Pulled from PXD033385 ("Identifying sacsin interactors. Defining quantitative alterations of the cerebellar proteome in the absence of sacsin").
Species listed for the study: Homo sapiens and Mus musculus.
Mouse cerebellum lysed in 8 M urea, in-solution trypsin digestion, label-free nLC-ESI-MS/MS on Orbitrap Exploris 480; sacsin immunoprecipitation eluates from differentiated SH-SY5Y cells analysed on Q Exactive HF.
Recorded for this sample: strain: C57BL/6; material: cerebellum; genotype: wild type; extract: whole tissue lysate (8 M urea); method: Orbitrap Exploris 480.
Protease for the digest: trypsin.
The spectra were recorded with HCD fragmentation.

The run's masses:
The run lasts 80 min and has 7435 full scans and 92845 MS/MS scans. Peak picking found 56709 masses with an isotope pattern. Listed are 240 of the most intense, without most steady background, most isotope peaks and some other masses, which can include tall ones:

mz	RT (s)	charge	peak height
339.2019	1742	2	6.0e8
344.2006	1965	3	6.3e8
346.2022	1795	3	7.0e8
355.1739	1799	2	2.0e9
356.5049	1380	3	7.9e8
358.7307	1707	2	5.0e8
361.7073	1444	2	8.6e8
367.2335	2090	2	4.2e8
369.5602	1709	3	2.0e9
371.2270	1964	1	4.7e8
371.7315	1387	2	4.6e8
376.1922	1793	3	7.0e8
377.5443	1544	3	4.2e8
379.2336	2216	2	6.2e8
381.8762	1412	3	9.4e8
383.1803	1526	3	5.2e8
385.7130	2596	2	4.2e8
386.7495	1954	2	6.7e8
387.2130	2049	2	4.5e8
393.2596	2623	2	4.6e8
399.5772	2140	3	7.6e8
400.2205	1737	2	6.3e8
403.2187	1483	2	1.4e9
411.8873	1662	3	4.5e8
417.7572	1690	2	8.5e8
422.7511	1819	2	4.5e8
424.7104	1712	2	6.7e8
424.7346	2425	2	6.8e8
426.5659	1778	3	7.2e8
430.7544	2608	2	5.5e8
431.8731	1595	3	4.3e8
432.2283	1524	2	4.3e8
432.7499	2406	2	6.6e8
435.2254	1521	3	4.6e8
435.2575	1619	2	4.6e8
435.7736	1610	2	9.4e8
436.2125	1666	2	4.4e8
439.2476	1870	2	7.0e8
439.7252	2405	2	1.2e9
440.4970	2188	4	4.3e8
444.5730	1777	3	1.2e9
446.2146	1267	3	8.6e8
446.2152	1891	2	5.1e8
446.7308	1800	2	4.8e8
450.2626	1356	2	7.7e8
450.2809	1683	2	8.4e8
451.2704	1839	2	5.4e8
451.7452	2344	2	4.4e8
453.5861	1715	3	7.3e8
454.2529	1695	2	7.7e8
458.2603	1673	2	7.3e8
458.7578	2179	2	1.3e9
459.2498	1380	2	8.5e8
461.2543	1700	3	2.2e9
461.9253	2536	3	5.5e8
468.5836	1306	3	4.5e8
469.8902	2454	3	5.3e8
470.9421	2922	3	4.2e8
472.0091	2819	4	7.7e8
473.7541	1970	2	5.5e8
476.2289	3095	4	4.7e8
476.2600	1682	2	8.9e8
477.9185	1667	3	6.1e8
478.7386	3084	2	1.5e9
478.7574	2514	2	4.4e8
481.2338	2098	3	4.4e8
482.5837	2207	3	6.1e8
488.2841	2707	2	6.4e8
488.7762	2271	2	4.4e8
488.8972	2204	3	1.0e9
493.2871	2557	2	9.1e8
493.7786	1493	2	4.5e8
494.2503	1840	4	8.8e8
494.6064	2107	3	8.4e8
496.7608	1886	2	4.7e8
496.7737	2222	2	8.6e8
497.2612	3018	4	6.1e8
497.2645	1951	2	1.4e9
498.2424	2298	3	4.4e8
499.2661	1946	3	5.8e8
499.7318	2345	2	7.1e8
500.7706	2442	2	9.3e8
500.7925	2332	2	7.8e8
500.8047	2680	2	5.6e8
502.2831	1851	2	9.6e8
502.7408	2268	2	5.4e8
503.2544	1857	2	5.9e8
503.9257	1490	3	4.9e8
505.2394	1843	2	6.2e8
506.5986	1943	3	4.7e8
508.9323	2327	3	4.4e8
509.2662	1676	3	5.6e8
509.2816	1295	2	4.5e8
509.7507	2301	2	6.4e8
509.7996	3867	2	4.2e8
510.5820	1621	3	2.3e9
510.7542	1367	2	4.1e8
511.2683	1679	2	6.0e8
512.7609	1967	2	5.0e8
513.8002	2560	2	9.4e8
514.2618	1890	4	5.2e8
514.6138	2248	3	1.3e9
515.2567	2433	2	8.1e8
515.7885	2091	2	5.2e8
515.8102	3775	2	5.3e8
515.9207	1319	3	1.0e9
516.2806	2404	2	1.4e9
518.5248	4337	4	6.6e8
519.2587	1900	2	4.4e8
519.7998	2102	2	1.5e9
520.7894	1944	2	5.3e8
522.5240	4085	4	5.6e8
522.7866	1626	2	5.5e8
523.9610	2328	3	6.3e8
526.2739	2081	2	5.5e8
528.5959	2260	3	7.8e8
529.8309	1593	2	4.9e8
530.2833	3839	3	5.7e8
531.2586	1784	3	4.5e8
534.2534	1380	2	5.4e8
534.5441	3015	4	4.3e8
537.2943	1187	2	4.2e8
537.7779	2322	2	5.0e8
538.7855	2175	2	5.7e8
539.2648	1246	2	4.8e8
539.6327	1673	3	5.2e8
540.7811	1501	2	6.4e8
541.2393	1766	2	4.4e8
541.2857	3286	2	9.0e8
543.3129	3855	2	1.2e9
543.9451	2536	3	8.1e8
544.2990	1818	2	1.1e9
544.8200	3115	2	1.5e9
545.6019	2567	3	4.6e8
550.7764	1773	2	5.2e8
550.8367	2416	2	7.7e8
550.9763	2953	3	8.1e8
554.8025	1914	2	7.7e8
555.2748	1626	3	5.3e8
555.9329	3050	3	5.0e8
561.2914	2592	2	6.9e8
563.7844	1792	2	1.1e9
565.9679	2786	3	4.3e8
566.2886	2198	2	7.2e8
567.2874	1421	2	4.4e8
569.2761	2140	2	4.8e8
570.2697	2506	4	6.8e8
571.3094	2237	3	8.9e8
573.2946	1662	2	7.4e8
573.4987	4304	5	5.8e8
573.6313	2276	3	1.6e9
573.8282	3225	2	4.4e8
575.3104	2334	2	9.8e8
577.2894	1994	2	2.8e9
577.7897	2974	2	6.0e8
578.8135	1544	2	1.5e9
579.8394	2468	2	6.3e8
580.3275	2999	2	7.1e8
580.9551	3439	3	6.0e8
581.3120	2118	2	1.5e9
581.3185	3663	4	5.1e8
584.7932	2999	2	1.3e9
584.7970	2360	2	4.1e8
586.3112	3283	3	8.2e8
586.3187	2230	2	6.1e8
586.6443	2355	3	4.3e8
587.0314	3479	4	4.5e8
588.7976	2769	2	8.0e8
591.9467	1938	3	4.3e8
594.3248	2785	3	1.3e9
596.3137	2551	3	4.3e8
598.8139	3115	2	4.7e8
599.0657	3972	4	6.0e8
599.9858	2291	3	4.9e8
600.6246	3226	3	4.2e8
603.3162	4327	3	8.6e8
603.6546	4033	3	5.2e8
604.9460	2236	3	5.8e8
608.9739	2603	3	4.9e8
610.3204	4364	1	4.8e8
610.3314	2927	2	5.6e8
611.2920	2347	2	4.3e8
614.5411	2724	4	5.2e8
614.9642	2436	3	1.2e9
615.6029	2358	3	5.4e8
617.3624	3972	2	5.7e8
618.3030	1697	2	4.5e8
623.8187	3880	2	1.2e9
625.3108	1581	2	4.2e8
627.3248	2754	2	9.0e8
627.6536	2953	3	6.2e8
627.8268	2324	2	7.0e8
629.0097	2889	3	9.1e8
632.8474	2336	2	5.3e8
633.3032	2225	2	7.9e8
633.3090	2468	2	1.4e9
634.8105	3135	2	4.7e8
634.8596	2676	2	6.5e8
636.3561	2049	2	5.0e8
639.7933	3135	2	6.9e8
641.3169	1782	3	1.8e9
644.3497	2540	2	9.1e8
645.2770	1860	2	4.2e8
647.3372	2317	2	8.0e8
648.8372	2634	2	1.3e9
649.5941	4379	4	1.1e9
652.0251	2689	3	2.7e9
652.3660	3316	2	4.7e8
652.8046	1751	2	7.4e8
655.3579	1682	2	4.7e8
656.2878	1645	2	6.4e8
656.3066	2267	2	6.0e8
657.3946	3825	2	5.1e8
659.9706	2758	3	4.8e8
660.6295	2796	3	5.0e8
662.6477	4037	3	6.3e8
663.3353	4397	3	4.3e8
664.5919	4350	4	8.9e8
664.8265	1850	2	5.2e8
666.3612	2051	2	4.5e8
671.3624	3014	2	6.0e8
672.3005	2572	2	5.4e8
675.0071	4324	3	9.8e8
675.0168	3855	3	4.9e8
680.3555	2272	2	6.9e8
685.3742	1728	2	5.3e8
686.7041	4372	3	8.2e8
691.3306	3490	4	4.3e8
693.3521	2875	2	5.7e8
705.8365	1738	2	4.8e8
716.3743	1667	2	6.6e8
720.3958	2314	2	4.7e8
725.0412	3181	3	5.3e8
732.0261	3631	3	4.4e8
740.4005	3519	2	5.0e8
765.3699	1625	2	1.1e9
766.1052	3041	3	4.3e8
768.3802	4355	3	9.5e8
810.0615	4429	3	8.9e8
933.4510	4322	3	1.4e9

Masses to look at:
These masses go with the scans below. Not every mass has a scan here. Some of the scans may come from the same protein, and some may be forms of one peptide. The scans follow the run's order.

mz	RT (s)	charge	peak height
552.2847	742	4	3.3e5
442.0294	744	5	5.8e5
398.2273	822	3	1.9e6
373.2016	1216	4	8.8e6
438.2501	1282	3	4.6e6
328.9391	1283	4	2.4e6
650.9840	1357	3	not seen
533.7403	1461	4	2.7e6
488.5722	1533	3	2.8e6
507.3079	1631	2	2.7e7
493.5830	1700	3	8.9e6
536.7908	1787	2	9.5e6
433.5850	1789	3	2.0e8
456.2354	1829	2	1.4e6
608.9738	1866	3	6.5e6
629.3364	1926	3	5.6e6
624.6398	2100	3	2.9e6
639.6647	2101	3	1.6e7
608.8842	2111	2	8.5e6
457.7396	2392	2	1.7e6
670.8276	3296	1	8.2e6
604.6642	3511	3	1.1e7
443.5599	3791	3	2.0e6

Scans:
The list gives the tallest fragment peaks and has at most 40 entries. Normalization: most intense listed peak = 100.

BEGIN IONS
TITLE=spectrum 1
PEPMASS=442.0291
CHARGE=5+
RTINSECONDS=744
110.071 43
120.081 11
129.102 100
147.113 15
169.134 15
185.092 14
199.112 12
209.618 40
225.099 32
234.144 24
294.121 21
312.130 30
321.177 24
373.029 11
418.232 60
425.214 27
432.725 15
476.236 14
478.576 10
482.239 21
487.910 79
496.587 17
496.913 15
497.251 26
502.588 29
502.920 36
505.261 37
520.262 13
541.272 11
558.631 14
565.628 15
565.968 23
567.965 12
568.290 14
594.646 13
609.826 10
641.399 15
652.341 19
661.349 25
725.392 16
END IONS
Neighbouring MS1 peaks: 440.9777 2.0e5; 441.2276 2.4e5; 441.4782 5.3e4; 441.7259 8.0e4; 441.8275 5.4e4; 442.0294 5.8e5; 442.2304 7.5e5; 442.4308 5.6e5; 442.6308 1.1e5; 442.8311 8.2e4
Ion assignments: 147.113 [y1+] | 234.144 [y2+] | 321.177 [y3+] | 418.232 [y4+] | 209.618 [y4++] | 505.261 [y5+] | 661.349 [y12++] | 725.392 [y13++] | 565.628 [y16+++] | 594.646 [y17+++] | 225.099 [b2+] | 312.130 [b3+] | 425.214 [b4+] | 502.588 [b14+++] | 567.965 [b16+++] | 129.102 [y1-H2O+] | 652.341 [y12-H2O++] | 294.121 [b3-H2O+] | 185.092 [int. SP] | 520.262 [int. PERH] | 110.071 [immonium H] | 502.920 [b14+++ M+1] | 565.968 [y16+++ M+1]
Candidate peptides:
1) HSSLSSSAKPERHTPVSPSSK	very strong, 99%
Source protein: Ankyrin-2 (Ank2, Q8C8R3)

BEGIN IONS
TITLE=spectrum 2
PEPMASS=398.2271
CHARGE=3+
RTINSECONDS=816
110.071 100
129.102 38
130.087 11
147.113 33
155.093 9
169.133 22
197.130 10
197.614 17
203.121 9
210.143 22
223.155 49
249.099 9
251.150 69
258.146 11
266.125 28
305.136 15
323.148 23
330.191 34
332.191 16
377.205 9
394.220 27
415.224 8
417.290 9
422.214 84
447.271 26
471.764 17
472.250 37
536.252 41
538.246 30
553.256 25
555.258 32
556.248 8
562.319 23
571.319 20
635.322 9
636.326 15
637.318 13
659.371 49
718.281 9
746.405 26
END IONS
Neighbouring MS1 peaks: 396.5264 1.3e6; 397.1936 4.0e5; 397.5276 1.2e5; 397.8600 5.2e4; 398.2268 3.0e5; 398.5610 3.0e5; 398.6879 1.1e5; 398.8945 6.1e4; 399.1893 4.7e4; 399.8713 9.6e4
Ion assignments: 147.113 [y1+] | 377.205 [y3+] | 562.319 [y5+] | 659.371 [y6+] | 330.191 [y6++] | 746.405 [y7+] | 471.764 [y9++] | 251.150 [b2+] | 447.271 [b4+] | 129.102 [y1-H2O+] | 130.087 [y1-NH3+] | 258.146 [y2-H2O+] | 223.155 [a2+] | 169.133 [int. PV-CO] | 197.130 [int. PV] | 110.071 [immonium H]
Candidate peptides:
1) HLPVSPGKTEK	very strong, 99%
Source protein: Ankyrin-2 (Ank2, Q8C8R3)

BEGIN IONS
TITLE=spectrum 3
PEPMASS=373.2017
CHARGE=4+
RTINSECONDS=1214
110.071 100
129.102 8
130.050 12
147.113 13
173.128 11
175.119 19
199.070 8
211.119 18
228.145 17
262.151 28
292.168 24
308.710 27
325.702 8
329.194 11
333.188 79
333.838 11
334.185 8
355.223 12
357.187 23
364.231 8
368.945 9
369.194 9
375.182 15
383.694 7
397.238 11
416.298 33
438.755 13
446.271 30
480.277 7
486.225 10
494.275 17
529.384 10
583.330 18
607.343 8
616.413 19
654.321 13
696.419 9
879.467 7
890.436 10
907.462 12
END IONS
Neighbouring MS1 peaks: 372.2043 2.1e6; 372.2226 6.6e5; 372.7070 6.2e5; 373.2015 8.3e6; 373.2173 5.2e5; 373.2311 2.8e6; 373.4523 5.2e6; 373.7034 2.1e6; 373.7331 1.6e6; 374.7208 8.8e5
Ion assignments: 175.119 [y1+] | 262.151 [y2+] | 333.188 [y3+] | 446.271 [y4+] | 583.330 [y5+] | 292.168 [y5++] | 696.419 [y6+] | 397.238 [y7++] | 438.755 [y8++] | 228.145 [b2+] | 357.187 [b3+] | 486.225 [b4+] | 907.462 [b8+] | 494.275 [y9-NH3++] | 211.119 [b2-NH3+] | 890.436 [b8-NH3+] | 329.194 [a3+] | 879.467 [a8+] | 368.945 [p-NH3++++] | 364.231 [int. LHI] | 110.071 [immonium H] | 369.194 [p-NH3++++ M+1]
Candidate peptides:
1) AREEQT[Dehydrated]PLHIASR	strong, 90%
Source protein: Ankyrin-2 (Ank2, Q8C8R3)

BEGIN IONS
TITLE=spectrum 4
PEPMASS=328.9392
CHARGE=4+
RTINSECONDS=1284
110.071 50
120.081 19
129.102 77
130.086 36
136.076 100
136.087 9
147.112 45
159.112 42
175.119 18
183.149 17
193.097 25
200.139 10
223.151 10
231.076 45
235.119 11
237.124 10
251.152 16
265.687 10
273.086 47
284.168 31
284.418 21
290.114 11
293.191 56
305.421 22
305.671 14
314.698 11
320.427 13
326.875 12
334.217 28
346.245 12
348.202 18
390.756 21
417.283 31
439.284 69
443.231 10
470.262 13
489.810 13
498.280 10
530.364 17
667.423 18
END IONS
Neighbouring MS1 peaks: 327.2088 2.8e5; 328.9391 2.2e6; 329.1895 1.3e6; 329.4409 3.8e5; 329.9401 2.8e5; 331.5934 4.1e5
Ion assignments: 147.112 [y1+] | 346.245 [y3+] | 417.283 [y4+] | 530.364 [y5+] | 265.687 [y5++] | 667.423 [y6+] | 334.217 [y6++] | 390.756 [y7++] | 439.284 [y8++] | 293.191 [y8+++] | 489.810 [y9++] | 326.875 [y9+++] | 129.102 [y1-H2O+] | 130.086 [y1-NH3+] | 200.139 [int. AK] | 251.152 [int. LH] | 348.202 [int. PLH] | 110.071 [immonium H] | 136.076 [immonium Y]
Candidate peptides:
1) NGYTPLHIAAKK	very strong, 99%
Source protein: Ankyrin-2 (Ank2, Q8C8R3) (or a close relative)

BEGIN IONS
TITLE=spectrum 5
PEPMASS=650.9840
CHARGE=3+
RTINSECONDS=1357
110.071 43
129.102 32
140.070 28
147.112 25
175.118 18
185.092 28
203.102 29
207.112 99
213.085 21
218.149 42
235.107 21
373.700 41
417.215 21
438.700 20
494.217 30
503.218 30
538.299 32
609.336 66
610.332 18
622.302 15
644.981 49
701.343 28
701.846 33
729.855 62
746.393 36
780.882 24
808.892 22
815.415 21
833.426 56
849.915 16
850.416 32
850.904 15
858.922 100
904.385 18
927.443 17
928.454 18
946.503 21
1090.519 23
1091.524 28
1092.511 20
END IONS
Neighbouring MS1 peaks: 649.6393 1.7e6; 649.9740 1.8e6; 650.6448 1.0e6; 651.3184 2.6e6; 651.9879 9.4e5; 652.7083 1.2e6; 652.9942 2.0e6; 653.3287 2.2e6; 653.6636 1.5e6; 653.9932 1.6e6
Ion assignments: 175.118 [y1+] | 538.299 [y4+] | 609.336 [y5+] | 746.393 [y6+] | 373.700 [y6++] | 833.426 [y7+] | 417.215 [y7++] | 946.503 [y8+] | 815.415 [y14++] | 858.922 [y15++] | 235.107 [b2+] | 904.385 [b8+] | 503.218 [b9++] | 849.915 [y15-H2O++] | 850.416 [y15-NH3++] | 494.217 [b9-H2O++] | 207.112 [a2+] | 644.981 [p-H2O+++] | 110.071 [immonium H]
Candidate peptides:
1) SFSSDRSHTLSHASYLR	very strong, 99%
Source protein: Ankyrin-2 (Ank2, Q8C8R3)

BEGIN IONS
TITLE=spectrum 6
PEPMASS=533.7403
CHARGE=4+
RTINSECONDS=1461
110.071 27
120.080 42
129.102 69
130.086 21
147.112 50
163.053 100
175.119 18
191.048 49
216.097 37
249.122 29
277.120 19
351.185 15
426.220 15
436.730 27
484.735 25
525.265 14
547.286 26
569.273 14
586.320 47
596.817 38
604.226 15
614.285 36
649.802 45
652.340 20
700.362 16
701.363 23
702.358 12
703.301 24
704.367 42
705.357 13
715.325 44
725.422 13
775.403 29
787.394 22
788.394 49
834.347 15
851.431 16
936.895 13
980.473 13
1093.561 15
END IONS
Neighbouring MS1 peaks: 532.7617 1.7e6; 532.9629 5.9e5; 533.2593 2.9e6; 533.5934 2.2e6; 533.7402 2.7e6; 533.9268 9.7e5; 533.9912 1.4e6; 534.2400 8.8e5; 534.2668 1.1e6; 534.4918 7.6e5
Ion assignments: 175.119 [y1+] | 484.735 [y8++] | 614.285 [y10++] | 649.802 [y11++] | 715.325 [y12++] | 936.895 [y17++] | 703.301 [b7+] | 834.347 [b8+] | 525.265 [y9-H2O++] | 110.071 [immonium H]
Candidate peptides:
1) KMGGDDVMAC[Carbamidomethyl]VHDDNGRVR	strong, 90%
Source protein: DOMON domain-containing protein FRRS1L (Frrs1l, B1AXV0)

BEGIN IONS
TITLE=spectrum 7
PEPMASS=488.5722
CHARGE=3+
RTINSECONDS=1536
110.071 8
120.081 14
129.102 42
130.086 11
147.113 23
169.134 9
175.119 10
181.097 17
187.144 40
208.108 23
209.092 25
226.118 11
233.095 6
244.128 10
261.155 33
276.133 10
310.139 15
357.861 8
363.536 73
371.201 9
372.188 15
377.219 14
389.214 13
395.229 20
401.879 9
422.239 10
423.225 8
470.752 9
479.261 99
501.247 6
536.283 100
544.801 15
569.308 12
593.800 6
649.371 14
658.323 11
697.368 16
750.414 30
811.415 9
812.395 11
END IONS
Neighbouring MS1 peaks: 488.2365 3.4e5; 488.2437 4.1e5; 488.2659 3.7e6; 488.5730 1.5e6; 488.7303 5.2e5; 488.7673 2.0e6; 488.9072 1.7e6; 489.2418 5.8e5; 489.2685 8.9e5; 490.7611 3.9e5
Ion assignments: 175.119 [y1+] | 226.118 [y3++] | 544.801 [y8++] | 363.536 [y8+++] | 401.879 [y9+++] | 536.283 [y8-NH3++] | 593.800 [y9-NH3++] | 658.323 [y10-NH3++] | 233.095 [a2+] | 120.081 [immonium F]
Candidate peptides:
1) MEDPVRERFER	strong, 90%
Source protein: Ankyrin-2 (Ank2, Q8C8R3)

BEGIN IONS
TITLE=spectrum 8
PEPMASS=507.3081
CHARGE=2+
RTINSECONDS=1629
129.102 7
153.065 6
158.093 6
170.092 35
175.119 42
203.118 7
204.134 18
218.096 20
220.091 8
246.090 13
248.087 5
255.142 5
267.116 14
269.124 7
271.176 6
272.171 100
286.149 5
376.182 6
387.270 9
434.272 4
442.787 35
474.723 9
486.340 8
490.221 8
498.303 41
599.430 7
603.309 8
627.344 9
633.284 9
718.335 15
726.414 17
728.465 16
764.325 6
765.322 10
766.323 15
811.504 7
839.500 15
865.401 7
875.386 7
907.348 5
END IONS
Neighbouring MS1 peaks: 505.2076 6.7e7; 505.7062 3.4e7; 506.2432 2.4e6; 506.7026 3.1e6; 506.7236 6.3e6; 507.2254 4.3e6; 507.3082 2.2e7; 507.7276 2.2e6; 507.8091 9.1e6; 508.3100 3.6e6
Ion assignments: 175.119 [y1+] | 387.270 [y3+] | 486.340 [y4+] | 599.430 [y5+] | 728.465 [y6+] | 442.787 [y7++] | 286.149 [b2+] | 627.344 [b5+] | 726.414 [b6+] | 839.500 [b7+] | 158.093 [y1-NH3+] | 271.176 [y2-NH3+] | 434.272 [y7-NH3++] | 269.124 [b2-NH3+] | 811.504 [a7+] | 498.303 [p-H2O++]
Candidate peptides:
1) ERELVVLR	very strong, 99%
Source protein: Ankyrin-2 (Ank2, Q8C8R3)
Likely also present: M[Oxidation]FDLNGDGK (2+), giving 204.134 [y2+] | 376.182 [y4+] | 603.309 [y6+] | 718.335 [y7+] | 865.401 [y8+]

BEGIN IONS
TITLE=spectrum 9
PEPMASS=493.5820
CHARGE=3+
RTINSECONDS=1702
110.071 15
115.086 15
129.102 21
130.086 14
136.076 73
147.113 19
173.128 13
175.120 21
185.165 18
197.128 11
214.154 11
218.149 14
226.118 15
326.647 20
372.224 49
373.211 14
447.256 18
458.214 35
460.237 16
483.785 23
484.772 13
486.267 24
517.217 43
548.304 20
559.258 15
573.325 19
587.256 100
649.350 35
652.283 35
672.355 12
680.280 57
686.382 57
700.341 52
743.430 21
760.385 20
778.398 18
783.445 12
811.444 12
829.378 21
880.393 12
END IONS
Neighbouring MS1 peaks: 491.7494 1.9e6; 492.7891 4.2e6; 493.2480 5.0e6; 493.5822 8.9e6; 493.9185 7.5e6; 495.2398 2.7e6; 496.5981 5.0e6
Ion assignments: 147.113 [y1+] | 372.224 [y3+] | 486.267 [y4+] | 686.382 [y6+] | 517.217 [b4+] | 680.280 [b5+] | 880.393 [b7+] | 129.102 [y1-H2O+] | 130.086 [y1-NH3+] | 652.283 [a5+] | 136.076 [immonium Y]
Candidate peptides:
1) ERAC[Carbamidomethyl]YLSINPQK	strong, 90%
Source protein: Alpha-centractin (Actr1a, P61164) (or a close relative)
Likely also present: RWDELETTTQAK (3+), giving 218.149 [y2+] | 447.256 [y4+] | 458.214 [b3+] | 548.304 [y5+] | 587.256 [b4+] | 649.350 [y6+] | 700.341 [b5+] | 778.398 [y7+] | 829.378 [b6+]

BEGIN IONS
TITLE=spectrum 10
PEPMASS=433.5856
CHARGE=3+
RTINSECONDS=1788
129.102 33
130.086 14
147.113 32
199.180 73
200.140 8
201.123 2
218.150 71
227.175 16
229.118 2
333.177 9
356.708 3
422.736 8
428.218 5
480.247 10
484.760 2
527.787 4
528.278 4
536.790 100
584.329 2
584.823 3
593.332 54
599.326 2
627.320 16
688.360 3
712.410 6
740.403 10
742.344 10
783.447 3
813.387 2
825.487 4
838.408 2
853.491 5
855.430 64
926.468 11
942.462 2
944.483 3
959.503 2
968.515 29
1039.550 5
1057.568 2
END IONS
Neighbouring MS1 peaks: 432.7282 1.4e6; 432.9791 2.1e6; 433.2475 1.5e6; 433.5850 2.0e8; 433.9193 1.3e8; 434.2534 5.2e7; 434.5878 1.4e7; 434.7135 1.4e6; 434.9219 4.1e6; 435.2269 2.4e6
Ion assignments: 147.113 [y1+] | 218.150 [y2+] | 333.177 [y3+] | 688.360 [y7+] | 422.736 [y8++] | 480.247 [y9++] | 536.790 [y10++] | 593.332 [y11++] | 227.175 [b2+] | 853.491 [b8+] | 129.102 [y1-H2O+] | 130.086 [y1-NH3+] | 200.140 [y2-H2O+] | 201.123 [y2-NH3+] | 942.462 [y9-NH3+] | 527.787 [y10-H2O++] | 528.278 [y10-NH3++] | 584.329 [y11-H2O++] | 584.823 [y11-NH3++] | 199.180 [a2+] | 825.487 [a8+] | 229.118 [int. LD]
Candidate peptides:
1) LLLDRGGQIDAK	very strong, 99%
Source protein: Ankyrin-2 (Ank2, Q8C8R3)

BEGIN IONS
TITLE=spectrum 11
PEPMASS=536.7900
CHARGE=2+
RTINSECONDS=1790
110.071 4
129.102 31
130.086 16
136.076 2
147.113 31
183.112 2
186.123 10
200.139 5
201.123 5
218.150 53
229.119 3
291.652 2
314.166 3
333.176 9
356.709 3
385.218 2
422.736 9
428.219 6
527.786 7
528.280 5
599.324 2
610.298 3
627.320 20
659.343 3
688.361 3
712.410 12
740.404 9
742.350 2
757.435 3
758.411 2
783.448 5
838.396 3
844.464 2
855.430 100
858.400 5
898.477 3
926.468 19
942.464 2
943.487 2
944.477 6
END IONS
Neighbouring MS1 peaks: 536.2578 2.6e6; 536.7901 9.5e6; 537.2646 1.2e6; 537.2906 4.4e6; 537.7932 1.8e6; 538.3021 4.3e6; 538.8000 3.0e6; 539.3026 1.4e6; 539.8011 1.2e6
Relative to scan 10, this peptide measures about 226.17 Da lighter. The peaks in common include that scan's y1+, y2+, y3+, y7+ and y8++. Shifted by that mass: that scan's b8+ to 627.320 (b6+ here).
Ion assignments: 147.113 [y1+] | 218.150 [y2+] | 333.176 [y3+] | 688.361 [y7+] | 844.464 [y8+] | 422.736 [y8++] | 229.119 [b2+] | 385.218 [b3+] | 627.320 [b6+] | 314.166 [b6++] | 740.404 [b7+] | 855.430 [b8+] | 428.219 [b8++] | 926.468 [b9+] | 129.102 [y1-H2O+] | 130.086 [y1-NH3+] | 200.139 [y2-H2O+] | 942.464 [y9-NH3+] | 610.298 [b6-NH3+] | 838.396 [b8-NH3+] | 201.123 [a2+] | 599.324 [a6+] | 712.410 [a7+] | 898.477 [a9+] | 527.786 [p-H2O++] | 528.280 [p-NH3++]
Candidate peptides:
1) LDRGGQIDAK	very strong, 99%
Source protein: Ankyrin-2 (Ank2, Q8C8R3)

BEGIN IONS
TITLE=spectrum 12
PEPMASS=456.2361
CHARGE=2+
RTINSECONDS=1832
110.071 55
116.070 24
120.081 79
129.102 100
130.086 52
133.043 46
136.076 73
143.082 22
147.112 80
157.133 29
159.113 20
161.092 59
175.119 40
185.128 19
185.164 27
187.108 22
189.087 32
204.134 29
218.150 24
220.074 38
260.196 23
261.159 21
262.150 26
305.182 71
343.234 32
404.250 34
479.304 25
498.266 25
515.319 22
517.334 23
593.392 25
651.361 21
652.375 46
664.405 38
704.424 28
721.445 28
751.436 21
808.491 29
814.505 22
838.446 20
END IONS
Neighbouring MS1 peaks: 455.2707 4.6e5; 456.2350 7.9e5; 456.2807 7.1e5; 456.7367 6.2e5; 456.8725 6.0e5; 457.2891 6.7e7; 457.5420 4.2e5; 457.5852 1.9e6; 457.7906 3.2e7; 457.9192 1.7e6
Ion assignments: 147.112 [y1+] | 204.134 [y2+] | 305.182 [y3+] | 404.250 [y4+] | 517.334 [y5+] | 664.405 [y6+] | 751.436 [y7+] | 129.102 [y1-H2O+] | 130.086 [y1-NH3+] | 187.108 [y2-NH3+] | 133.043 [a1+] | 220.074 [a2+] | 120.081 [immonium F]
Candidate peptides:
1) C[Carbamidomethyl]SFLVTGK	very strong, 99%
Source protein: MAM domain-containing glycosylphosphatidylinositol anchor protein 2 (Mdga2, P60755)

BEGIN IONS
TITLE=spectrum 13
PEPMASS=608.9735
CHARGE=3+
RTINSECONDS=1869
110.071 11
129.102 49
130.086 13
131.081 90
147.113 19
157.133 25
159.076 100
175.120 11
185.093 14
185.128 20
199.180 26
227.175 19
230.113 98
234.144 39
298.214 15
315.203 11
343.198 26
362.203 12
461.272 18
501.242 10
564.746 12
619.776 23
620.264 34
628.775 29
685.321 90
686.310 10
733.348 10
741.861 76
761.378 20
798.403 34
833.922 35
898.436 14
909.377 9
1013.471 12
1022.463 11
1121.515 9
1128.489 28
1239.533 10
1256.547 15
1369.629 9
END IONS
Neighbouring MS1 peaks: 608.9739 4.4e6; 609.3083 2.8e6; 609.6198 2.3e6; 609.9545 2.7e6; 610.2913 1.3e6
Ion assignments: 147.113 [y1+] | 234.144 [y2+] | 362.203 [y3+] | 461.272 [y4+] | 761.378 [y7+] | 898.436 [y8+] | 1013.471 [y9+] | 1128.489 [y10+] | 564.746 [y10++] | 1256.547 [y11+] | 628.775 [y11++] | 1369.629 [y12+] | 685.321 [y12++] | 741.861 [y13++] | 798.403 [y14++] | 833.922 [y15++] | 159.076 [b2+] | 230.113 [b3+] | 343.198 [b4+] | 129.102 [y1-H2O+] | 130.086 [y1-NH3+] | 619.776 [y11-H2O++] | 620.264 [y11-NH3++] | 733.348 [y13-NH3++] | 131.081 [a2+] | 315.203 [a4+] | 157.133 [int. AL-CO] | 185.128 [int. AL] | 199.180 [int. LL-CO] | 227.175 [int. LL] | 298.214 [int. ALL] | 110.071 [immonium H]
Candidate peptides:
1) SAALLLQN[Deamidated]DHNADVQSK	very strong, 98%
Source protein: Ankyrin-2 (Ank2, Q8C8R3)

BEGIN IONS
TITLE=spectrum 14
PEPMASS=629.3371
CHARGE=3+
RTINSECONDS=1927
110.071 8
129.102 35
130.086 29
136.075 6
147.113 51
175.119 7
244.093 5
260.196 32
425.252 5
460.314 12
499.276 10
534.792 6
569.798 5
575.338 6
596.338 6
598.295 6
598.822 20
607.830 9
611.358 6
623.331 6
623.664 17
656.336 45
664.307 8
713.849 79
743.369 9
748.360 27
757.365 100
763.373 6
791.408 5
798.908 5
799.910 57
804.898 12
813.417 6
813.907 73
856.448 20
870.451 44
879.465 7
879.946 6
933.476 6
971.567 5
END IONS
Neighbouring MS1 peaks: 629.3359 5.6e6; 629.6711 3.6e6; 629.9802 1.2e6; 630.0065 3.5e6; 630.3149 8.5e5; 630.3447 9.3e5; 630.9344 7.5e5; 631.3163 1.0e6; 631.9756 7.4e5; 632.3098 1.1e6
Ion assignments: 147.113 [y1+] | 260.196 [y2+] | 460.314 [y4+] | 575.338 [y5+] | 499.276 [b8++] | 534.792 [b9++] | 598.822 [b10++] | 656.336 [b11++] | 713.849 [b12++] | 757.365 [b13++] | 813.907 [b14++] | 870.451 [b15++] | 129.102 [y1-H2O+] | 130.086 [y1-NH3+] | 799.910 [y14-H2O++] | 856.448 [y15-H2O++] | 748.360 [b13-H2O++] | 804.898 [b14-H2O++] | 623.331 [p-H2O+++] | 623.664 [p-NH3+++] | 244.093 [int. QD]
Candidate peptides:
1) RIERELAEAQDDSILK	very strong, 99%
Source protein: ATP synthase F(0) complex subunit e, mitochondrial (Atp5me, Q06185)

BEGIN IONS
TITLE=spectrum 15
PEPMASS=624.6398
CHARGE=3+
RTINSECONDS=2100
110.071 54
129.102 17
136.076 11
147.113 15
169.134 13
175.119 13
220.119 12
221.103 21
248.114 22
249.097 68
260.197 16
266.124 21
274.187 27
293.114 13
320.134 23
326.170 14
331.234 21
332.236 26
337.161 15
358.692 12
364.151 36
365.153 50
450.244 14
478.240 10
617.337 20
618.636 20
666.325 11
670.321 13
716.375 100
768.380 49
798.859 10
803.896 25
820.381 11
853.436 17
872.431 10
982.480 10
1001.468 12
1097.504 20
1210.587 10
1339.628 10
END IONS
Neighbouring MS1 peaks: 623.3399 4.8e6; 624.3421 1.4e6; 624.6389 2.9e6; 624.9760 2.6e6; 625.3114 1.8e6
Ion assignments: 175.119 [y1+] | 274.187 [y2+] | 716.375 [y6+] | 358.692 [y6++] | 853.436 [y7+] | 982.480 [y8+] | 1097.504 [y9+] | 1210.587 [y10+] | 1339.628 [y11+] | 670.321 [y11++] | 768.380 [y13++] | 803.896 [y14++] | 872.431 [y15++] | 266.124 [b2+] | 337.161 [b3+] | 248.114 [b2-H2O+] | 249.097 [b2-NH3+] | 320.134 [b3-NH3+] | 1001.468 [b9-H2O+] | 618.636 [p-H2O+++] | 326.170 [int. PVE] | 110.071 [immonium H]
Candidate peptides:
1) QHAPVEIDEHPCIEVR	very strong, 99%
Source protein: Ankyrin-2 (Ank2, Q8C8R3)

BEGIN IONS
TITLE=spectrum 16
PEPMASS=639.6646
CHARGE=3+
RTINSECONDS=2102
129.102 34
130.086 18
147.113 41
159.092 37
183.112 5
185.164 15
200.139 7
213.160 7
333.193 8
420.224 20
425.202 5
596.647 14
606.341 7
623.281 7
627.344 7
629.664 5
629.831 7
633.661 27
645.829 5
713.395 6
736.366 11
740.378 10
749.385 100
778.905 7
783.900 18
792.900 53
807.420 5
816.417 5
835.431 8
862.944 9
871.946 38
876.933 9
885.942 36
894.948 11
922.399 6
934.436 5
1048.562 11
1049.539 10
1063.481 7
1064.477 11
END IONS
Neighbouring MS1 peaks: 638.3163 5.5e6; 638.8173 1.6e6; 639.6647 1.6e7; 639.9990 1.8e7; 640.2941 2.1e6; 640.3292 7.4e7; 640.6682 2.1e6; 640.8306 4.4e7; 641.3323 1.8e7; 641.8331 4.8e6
Ion assignments: 147.113 [y1+] | 333.193 [y2+] | 420.224 [y3+] | 922.399 [y8+] | 645.829 [y11++] | 816.417 [y14++] | 596.647 [y15+++] | 627.344 [b5+] | 606.341 [b10++] | 749.385 [b13++] | 792.900 [b14++] | 885.942 [b15++] | 129.102 [y1-H2O+] | 130.086 [y1-NH3+] | 807.420 [y14-H2O++] | 740.378 [b13-H2O++] | 783.900 [b14-H2O++] | 876.933 [b15-H2O++] | 633.661 [p-H2O+++] | 185.164 [int. LV-CO] | 213.160 [int. LV] | 159.092 [immonium W]
Candidate peptides:
1) ERELVVLRSENGDSWK	strong, 90%
Source protein: Ankyrin-2 (Ank2, Q8C8R3)

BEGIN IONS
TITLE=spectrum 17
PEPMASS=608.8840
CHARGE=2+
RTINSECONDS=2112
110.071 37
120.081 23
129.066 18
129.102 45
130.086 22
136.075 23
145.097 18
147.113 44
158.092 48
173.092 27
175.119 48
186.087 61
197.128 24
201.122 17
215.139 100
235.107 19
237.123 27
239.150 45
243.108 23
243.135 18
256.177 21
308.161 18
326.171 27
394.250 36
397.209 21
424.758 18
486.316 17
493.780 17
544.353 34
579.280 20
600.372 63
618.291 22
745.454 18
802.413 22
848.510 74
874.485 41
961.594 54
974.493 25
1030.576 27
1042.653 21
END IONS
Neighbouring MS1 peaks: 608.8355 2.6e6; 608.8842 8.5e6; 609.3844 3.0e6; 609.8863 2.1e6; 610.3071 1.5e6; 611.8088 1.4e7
Ion assignments: 175.119 [y1+] | 848.510 [y8+] | 424.758 [y8++] | 961.594 [y9+] | 256.177 [b2+] | 394.250 [b7++] | 486.316 [b9++] | 1042.653 [b10+] | 158.092 [y1-NH3+] | 239.150 [b2-NH3+] | 600.372 [p-NH3++] | 110.071 [immonium H]
Candidate peptides:
1) VRLPALHIAAR	very strong, 98%
Source protein: Ankyrin-2 (Ank2, Q8C8R3) (or a close relative)

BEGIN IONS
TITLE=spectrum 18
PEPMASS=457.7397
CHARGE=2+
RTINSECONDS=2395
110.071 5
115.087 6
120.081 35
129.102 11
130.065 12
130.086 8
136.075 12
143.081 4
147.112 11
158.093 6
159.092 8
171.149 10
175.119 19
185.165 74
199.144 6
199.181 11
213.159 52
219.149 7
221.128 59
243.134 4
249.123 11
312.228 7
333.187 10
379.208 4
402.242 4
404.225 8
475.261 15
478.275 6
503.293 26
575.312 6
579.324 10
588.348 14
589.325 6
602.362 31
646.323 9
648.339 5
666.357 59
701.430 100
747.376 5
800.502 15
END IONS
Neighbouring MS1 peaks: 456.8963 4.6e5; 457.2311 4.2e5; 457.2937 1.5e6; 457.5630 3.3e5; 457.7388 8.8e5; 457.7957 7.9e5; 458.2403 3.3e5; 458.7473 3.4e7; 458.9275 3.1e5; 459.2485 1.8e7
Ion assignments: 175.119 [y1+] | 379.208 [y3+] | 478.275 [y4+] | 579.324 [y5+] | 666.357 [y6+] | 249.123 [b2+] | 158.093 [y1-NH3+] | 648.339 [y6-H2O+] | 221.128 [a2+] | 120.081 [immonium F]
Candidate peptides:
1) TFSTVFGR	very strong, 99%
Source protein: Lysine-specific demethylase 3B (Kdm3b, Q6ZPY7)
Likely also present: VFTSWTGGGAAASR (3+), giving 333.187 [y3+] | 404.225 [y4+] | 475.261 [y5+] | 646.323 [y8+] | 747.376 [y9+]

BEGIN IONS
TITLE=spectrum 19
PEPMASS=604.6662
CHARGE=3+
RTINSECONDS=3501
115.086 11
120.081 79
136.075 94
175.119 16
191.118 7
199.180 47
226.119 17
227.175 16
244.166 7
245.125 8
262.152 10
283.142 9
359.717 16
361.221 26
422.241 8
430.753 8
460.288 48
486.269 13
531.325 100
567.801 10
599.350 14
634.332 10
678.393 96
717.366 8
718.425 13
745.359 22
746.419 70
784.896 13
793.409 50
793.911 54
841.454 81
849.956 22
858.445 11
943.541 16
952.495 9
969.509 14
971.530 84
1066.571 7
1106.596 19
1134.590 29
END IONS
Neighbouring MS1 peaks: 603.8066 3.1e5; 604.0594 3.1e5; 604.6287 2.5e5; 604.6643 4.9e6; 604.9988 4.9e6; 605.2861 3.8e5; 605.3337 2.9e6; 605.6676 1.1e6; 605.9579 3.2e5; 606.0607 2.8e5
Ion assignments: 175.119 [y1+] | 262.152 [y2+] | 361.221 [y3+] | 460.288 [y4+] | 531.325 [y5+] | 678.393 [y6+] | 841.454 [y7+] | 969.509 [y8+] | 1066.571 [y9+] | 793.409 [y13++] | 849.956 [y14++] | 227.175 [b2+] | 599.350 [b5+] | 746.419 [b6+] | 422.241 [b7++] | 971.530 [b8+] | 486.269 [b8++] | 1134.590 [b9+] | 567.801 [b9++] | 245.125 [y2-NH3+] | 952.495 [y8-NH3+] | 784.896 [y13-NH3++] | 199.180 [a2+] | 718.425 [a6+] | 943.541 [a8+] | 1106.596 [a9+] | 226.119 [int. PQ] | 120.081 [immonium F] | 136.075 [immonium Y] | 793.911 [y13++ M+1]
Candidate peptides:
1) IITRDFPQYFAVVSR	very strong, 99%
Source protein: Ankyrin-2 (Ank2, Q8C8R3)

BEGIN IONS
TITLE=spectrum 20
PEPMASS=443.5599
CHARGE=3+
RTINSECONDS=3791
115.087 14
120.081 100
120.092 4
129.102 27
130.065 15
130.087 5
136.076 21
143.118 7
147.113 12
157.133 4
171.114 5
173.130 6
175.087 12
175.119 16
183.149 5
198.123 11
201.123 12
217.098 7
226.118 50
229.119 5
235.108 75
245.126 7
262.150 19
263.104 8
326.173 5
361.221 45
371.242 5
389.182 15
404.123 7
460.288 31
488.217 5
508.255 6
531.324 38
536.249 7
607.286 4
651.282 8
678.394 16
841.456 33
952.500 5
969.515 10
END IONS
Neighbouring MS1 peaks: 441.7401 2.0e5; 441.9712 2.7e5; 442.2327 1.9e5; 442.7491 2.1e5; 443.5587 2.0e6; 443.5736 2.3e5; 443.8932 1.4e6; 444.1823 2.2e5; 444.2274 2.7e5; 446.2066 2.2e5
Against scan 19, this peptide measures about 483.32 Da lighter. Recurring here: scan 19's y1+, y2+, y3+, y4+, y5+, y6+, y7+ and y8+. Shifted by that mass: that scan's b6+ to 263.104 (b2+ here), b8+ to 488.217 (b4+ here), b9+ to 651.282 (b5+ here).
Ion assignments: 175.119 [y1+] | 262.150 [y2+] | 361.221 [y3+] | 460.288 [y4+] | 531.324 [y5+] | 678.394 [y6+] | 841.456 [y7+] | 969.515 [y8+] | 263.104 [b2+] | 488.217 [b4+] | 651.282 [b5+] | 245.126 [y2-NH3+] | 952.500 [y8-NH3+] | 235.108 [a2+] | 143.118 [int. AV-CO] | 171.114 [int. AV] | 198.123 [int. PQ-CO] | 226.118 [int. PQ] | 389.182 [int. PQY] | 536.249 [int. FPQY] | 607.286 [int. PQYFA] | 120.081 [immonium F] | 136.076 [immonium Y]
Candidate peptides:
1) DFPQYFAVVSR	very strong, 99%
Source protein: Ankyrin-2 (Ank2, Q8C8R3) (or a close relative)

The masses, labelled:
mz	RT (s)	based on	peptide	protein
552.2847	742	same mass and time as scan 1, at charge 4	HSSLSSSAKPERHTPVSPSSK	Ank2
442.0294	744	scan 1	HSSLSSSAKPERHTPVSPSSK	Ank2
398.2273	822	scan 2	HLPVSPGKTEK	Ank2
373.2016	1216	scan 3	AREEQT[Dehydrated]PLHIASR	Ank2
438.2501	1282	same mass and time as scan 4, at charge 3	NGYTPLHIAAKK	Ank2 (or a close relative)
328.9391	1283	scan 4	NGYTPLHIAAKK	Ank2 (or a close relative)
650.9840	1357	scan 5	SFSSDRSHTLSHASYLR	Ank2
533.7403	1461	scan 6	KMGGDDVMAC[Carbamidomethyl]VHDDNGRVR	Frrs1l
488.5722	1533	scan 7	MEDPVRERFER	Ank2
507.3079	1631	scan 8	ERELVVLR	Ank2
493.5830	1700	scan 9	ERAC[Carbamidomethyl]YLSINPQK	Actr1a (or a close relative)
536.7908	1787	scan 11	LDRGGQIDAK	Ank2
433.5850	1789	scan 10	LLLDRGGQIDAK	Ank2
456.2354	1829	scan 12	C[Carbamidomethyl]SFLVTGK	Mdga2
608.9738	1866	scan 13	SAALLLQN[Deamidated]DHNADVQSK	Ank2
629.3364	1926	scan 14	RIERELAEAQDDSILK	Atp5me
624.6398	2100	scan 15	QHAPVEIDEHPCIEVR	Ank2
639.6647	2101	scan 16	ERELVVLRSENGDSWK	Ank2
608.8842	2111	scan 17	VRLPALHIAAR	Ank2 (or a close relative)
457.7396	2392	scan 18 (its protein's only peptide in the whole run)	TFSTVFGR	Kdm3b (rests on one peptide)
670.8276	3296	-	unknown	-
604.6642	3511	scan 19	IITRDFPQYFAVVSR	Ank2
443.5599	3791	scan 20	DFPQYFAVVSR	Ank2 (or a close relative)

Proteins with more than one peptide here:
- Scans 1, 2, 3, 4, 5, 7, 8, 10, 11, 13, 15, 16, 17, 19 and 20: 15 peptides of Ankyrin-2 (Ank2, Q8C8R3). These scans cover residues 191-201, 207-223, 284-295, 494-506, 628-639, 901-917, 1058-1073, 1109-1123, 1571-1586, 1791-1811, 1921-1931 and 2043-2053 of its 3898 residues. 3 of the peptides could also come from a close relative.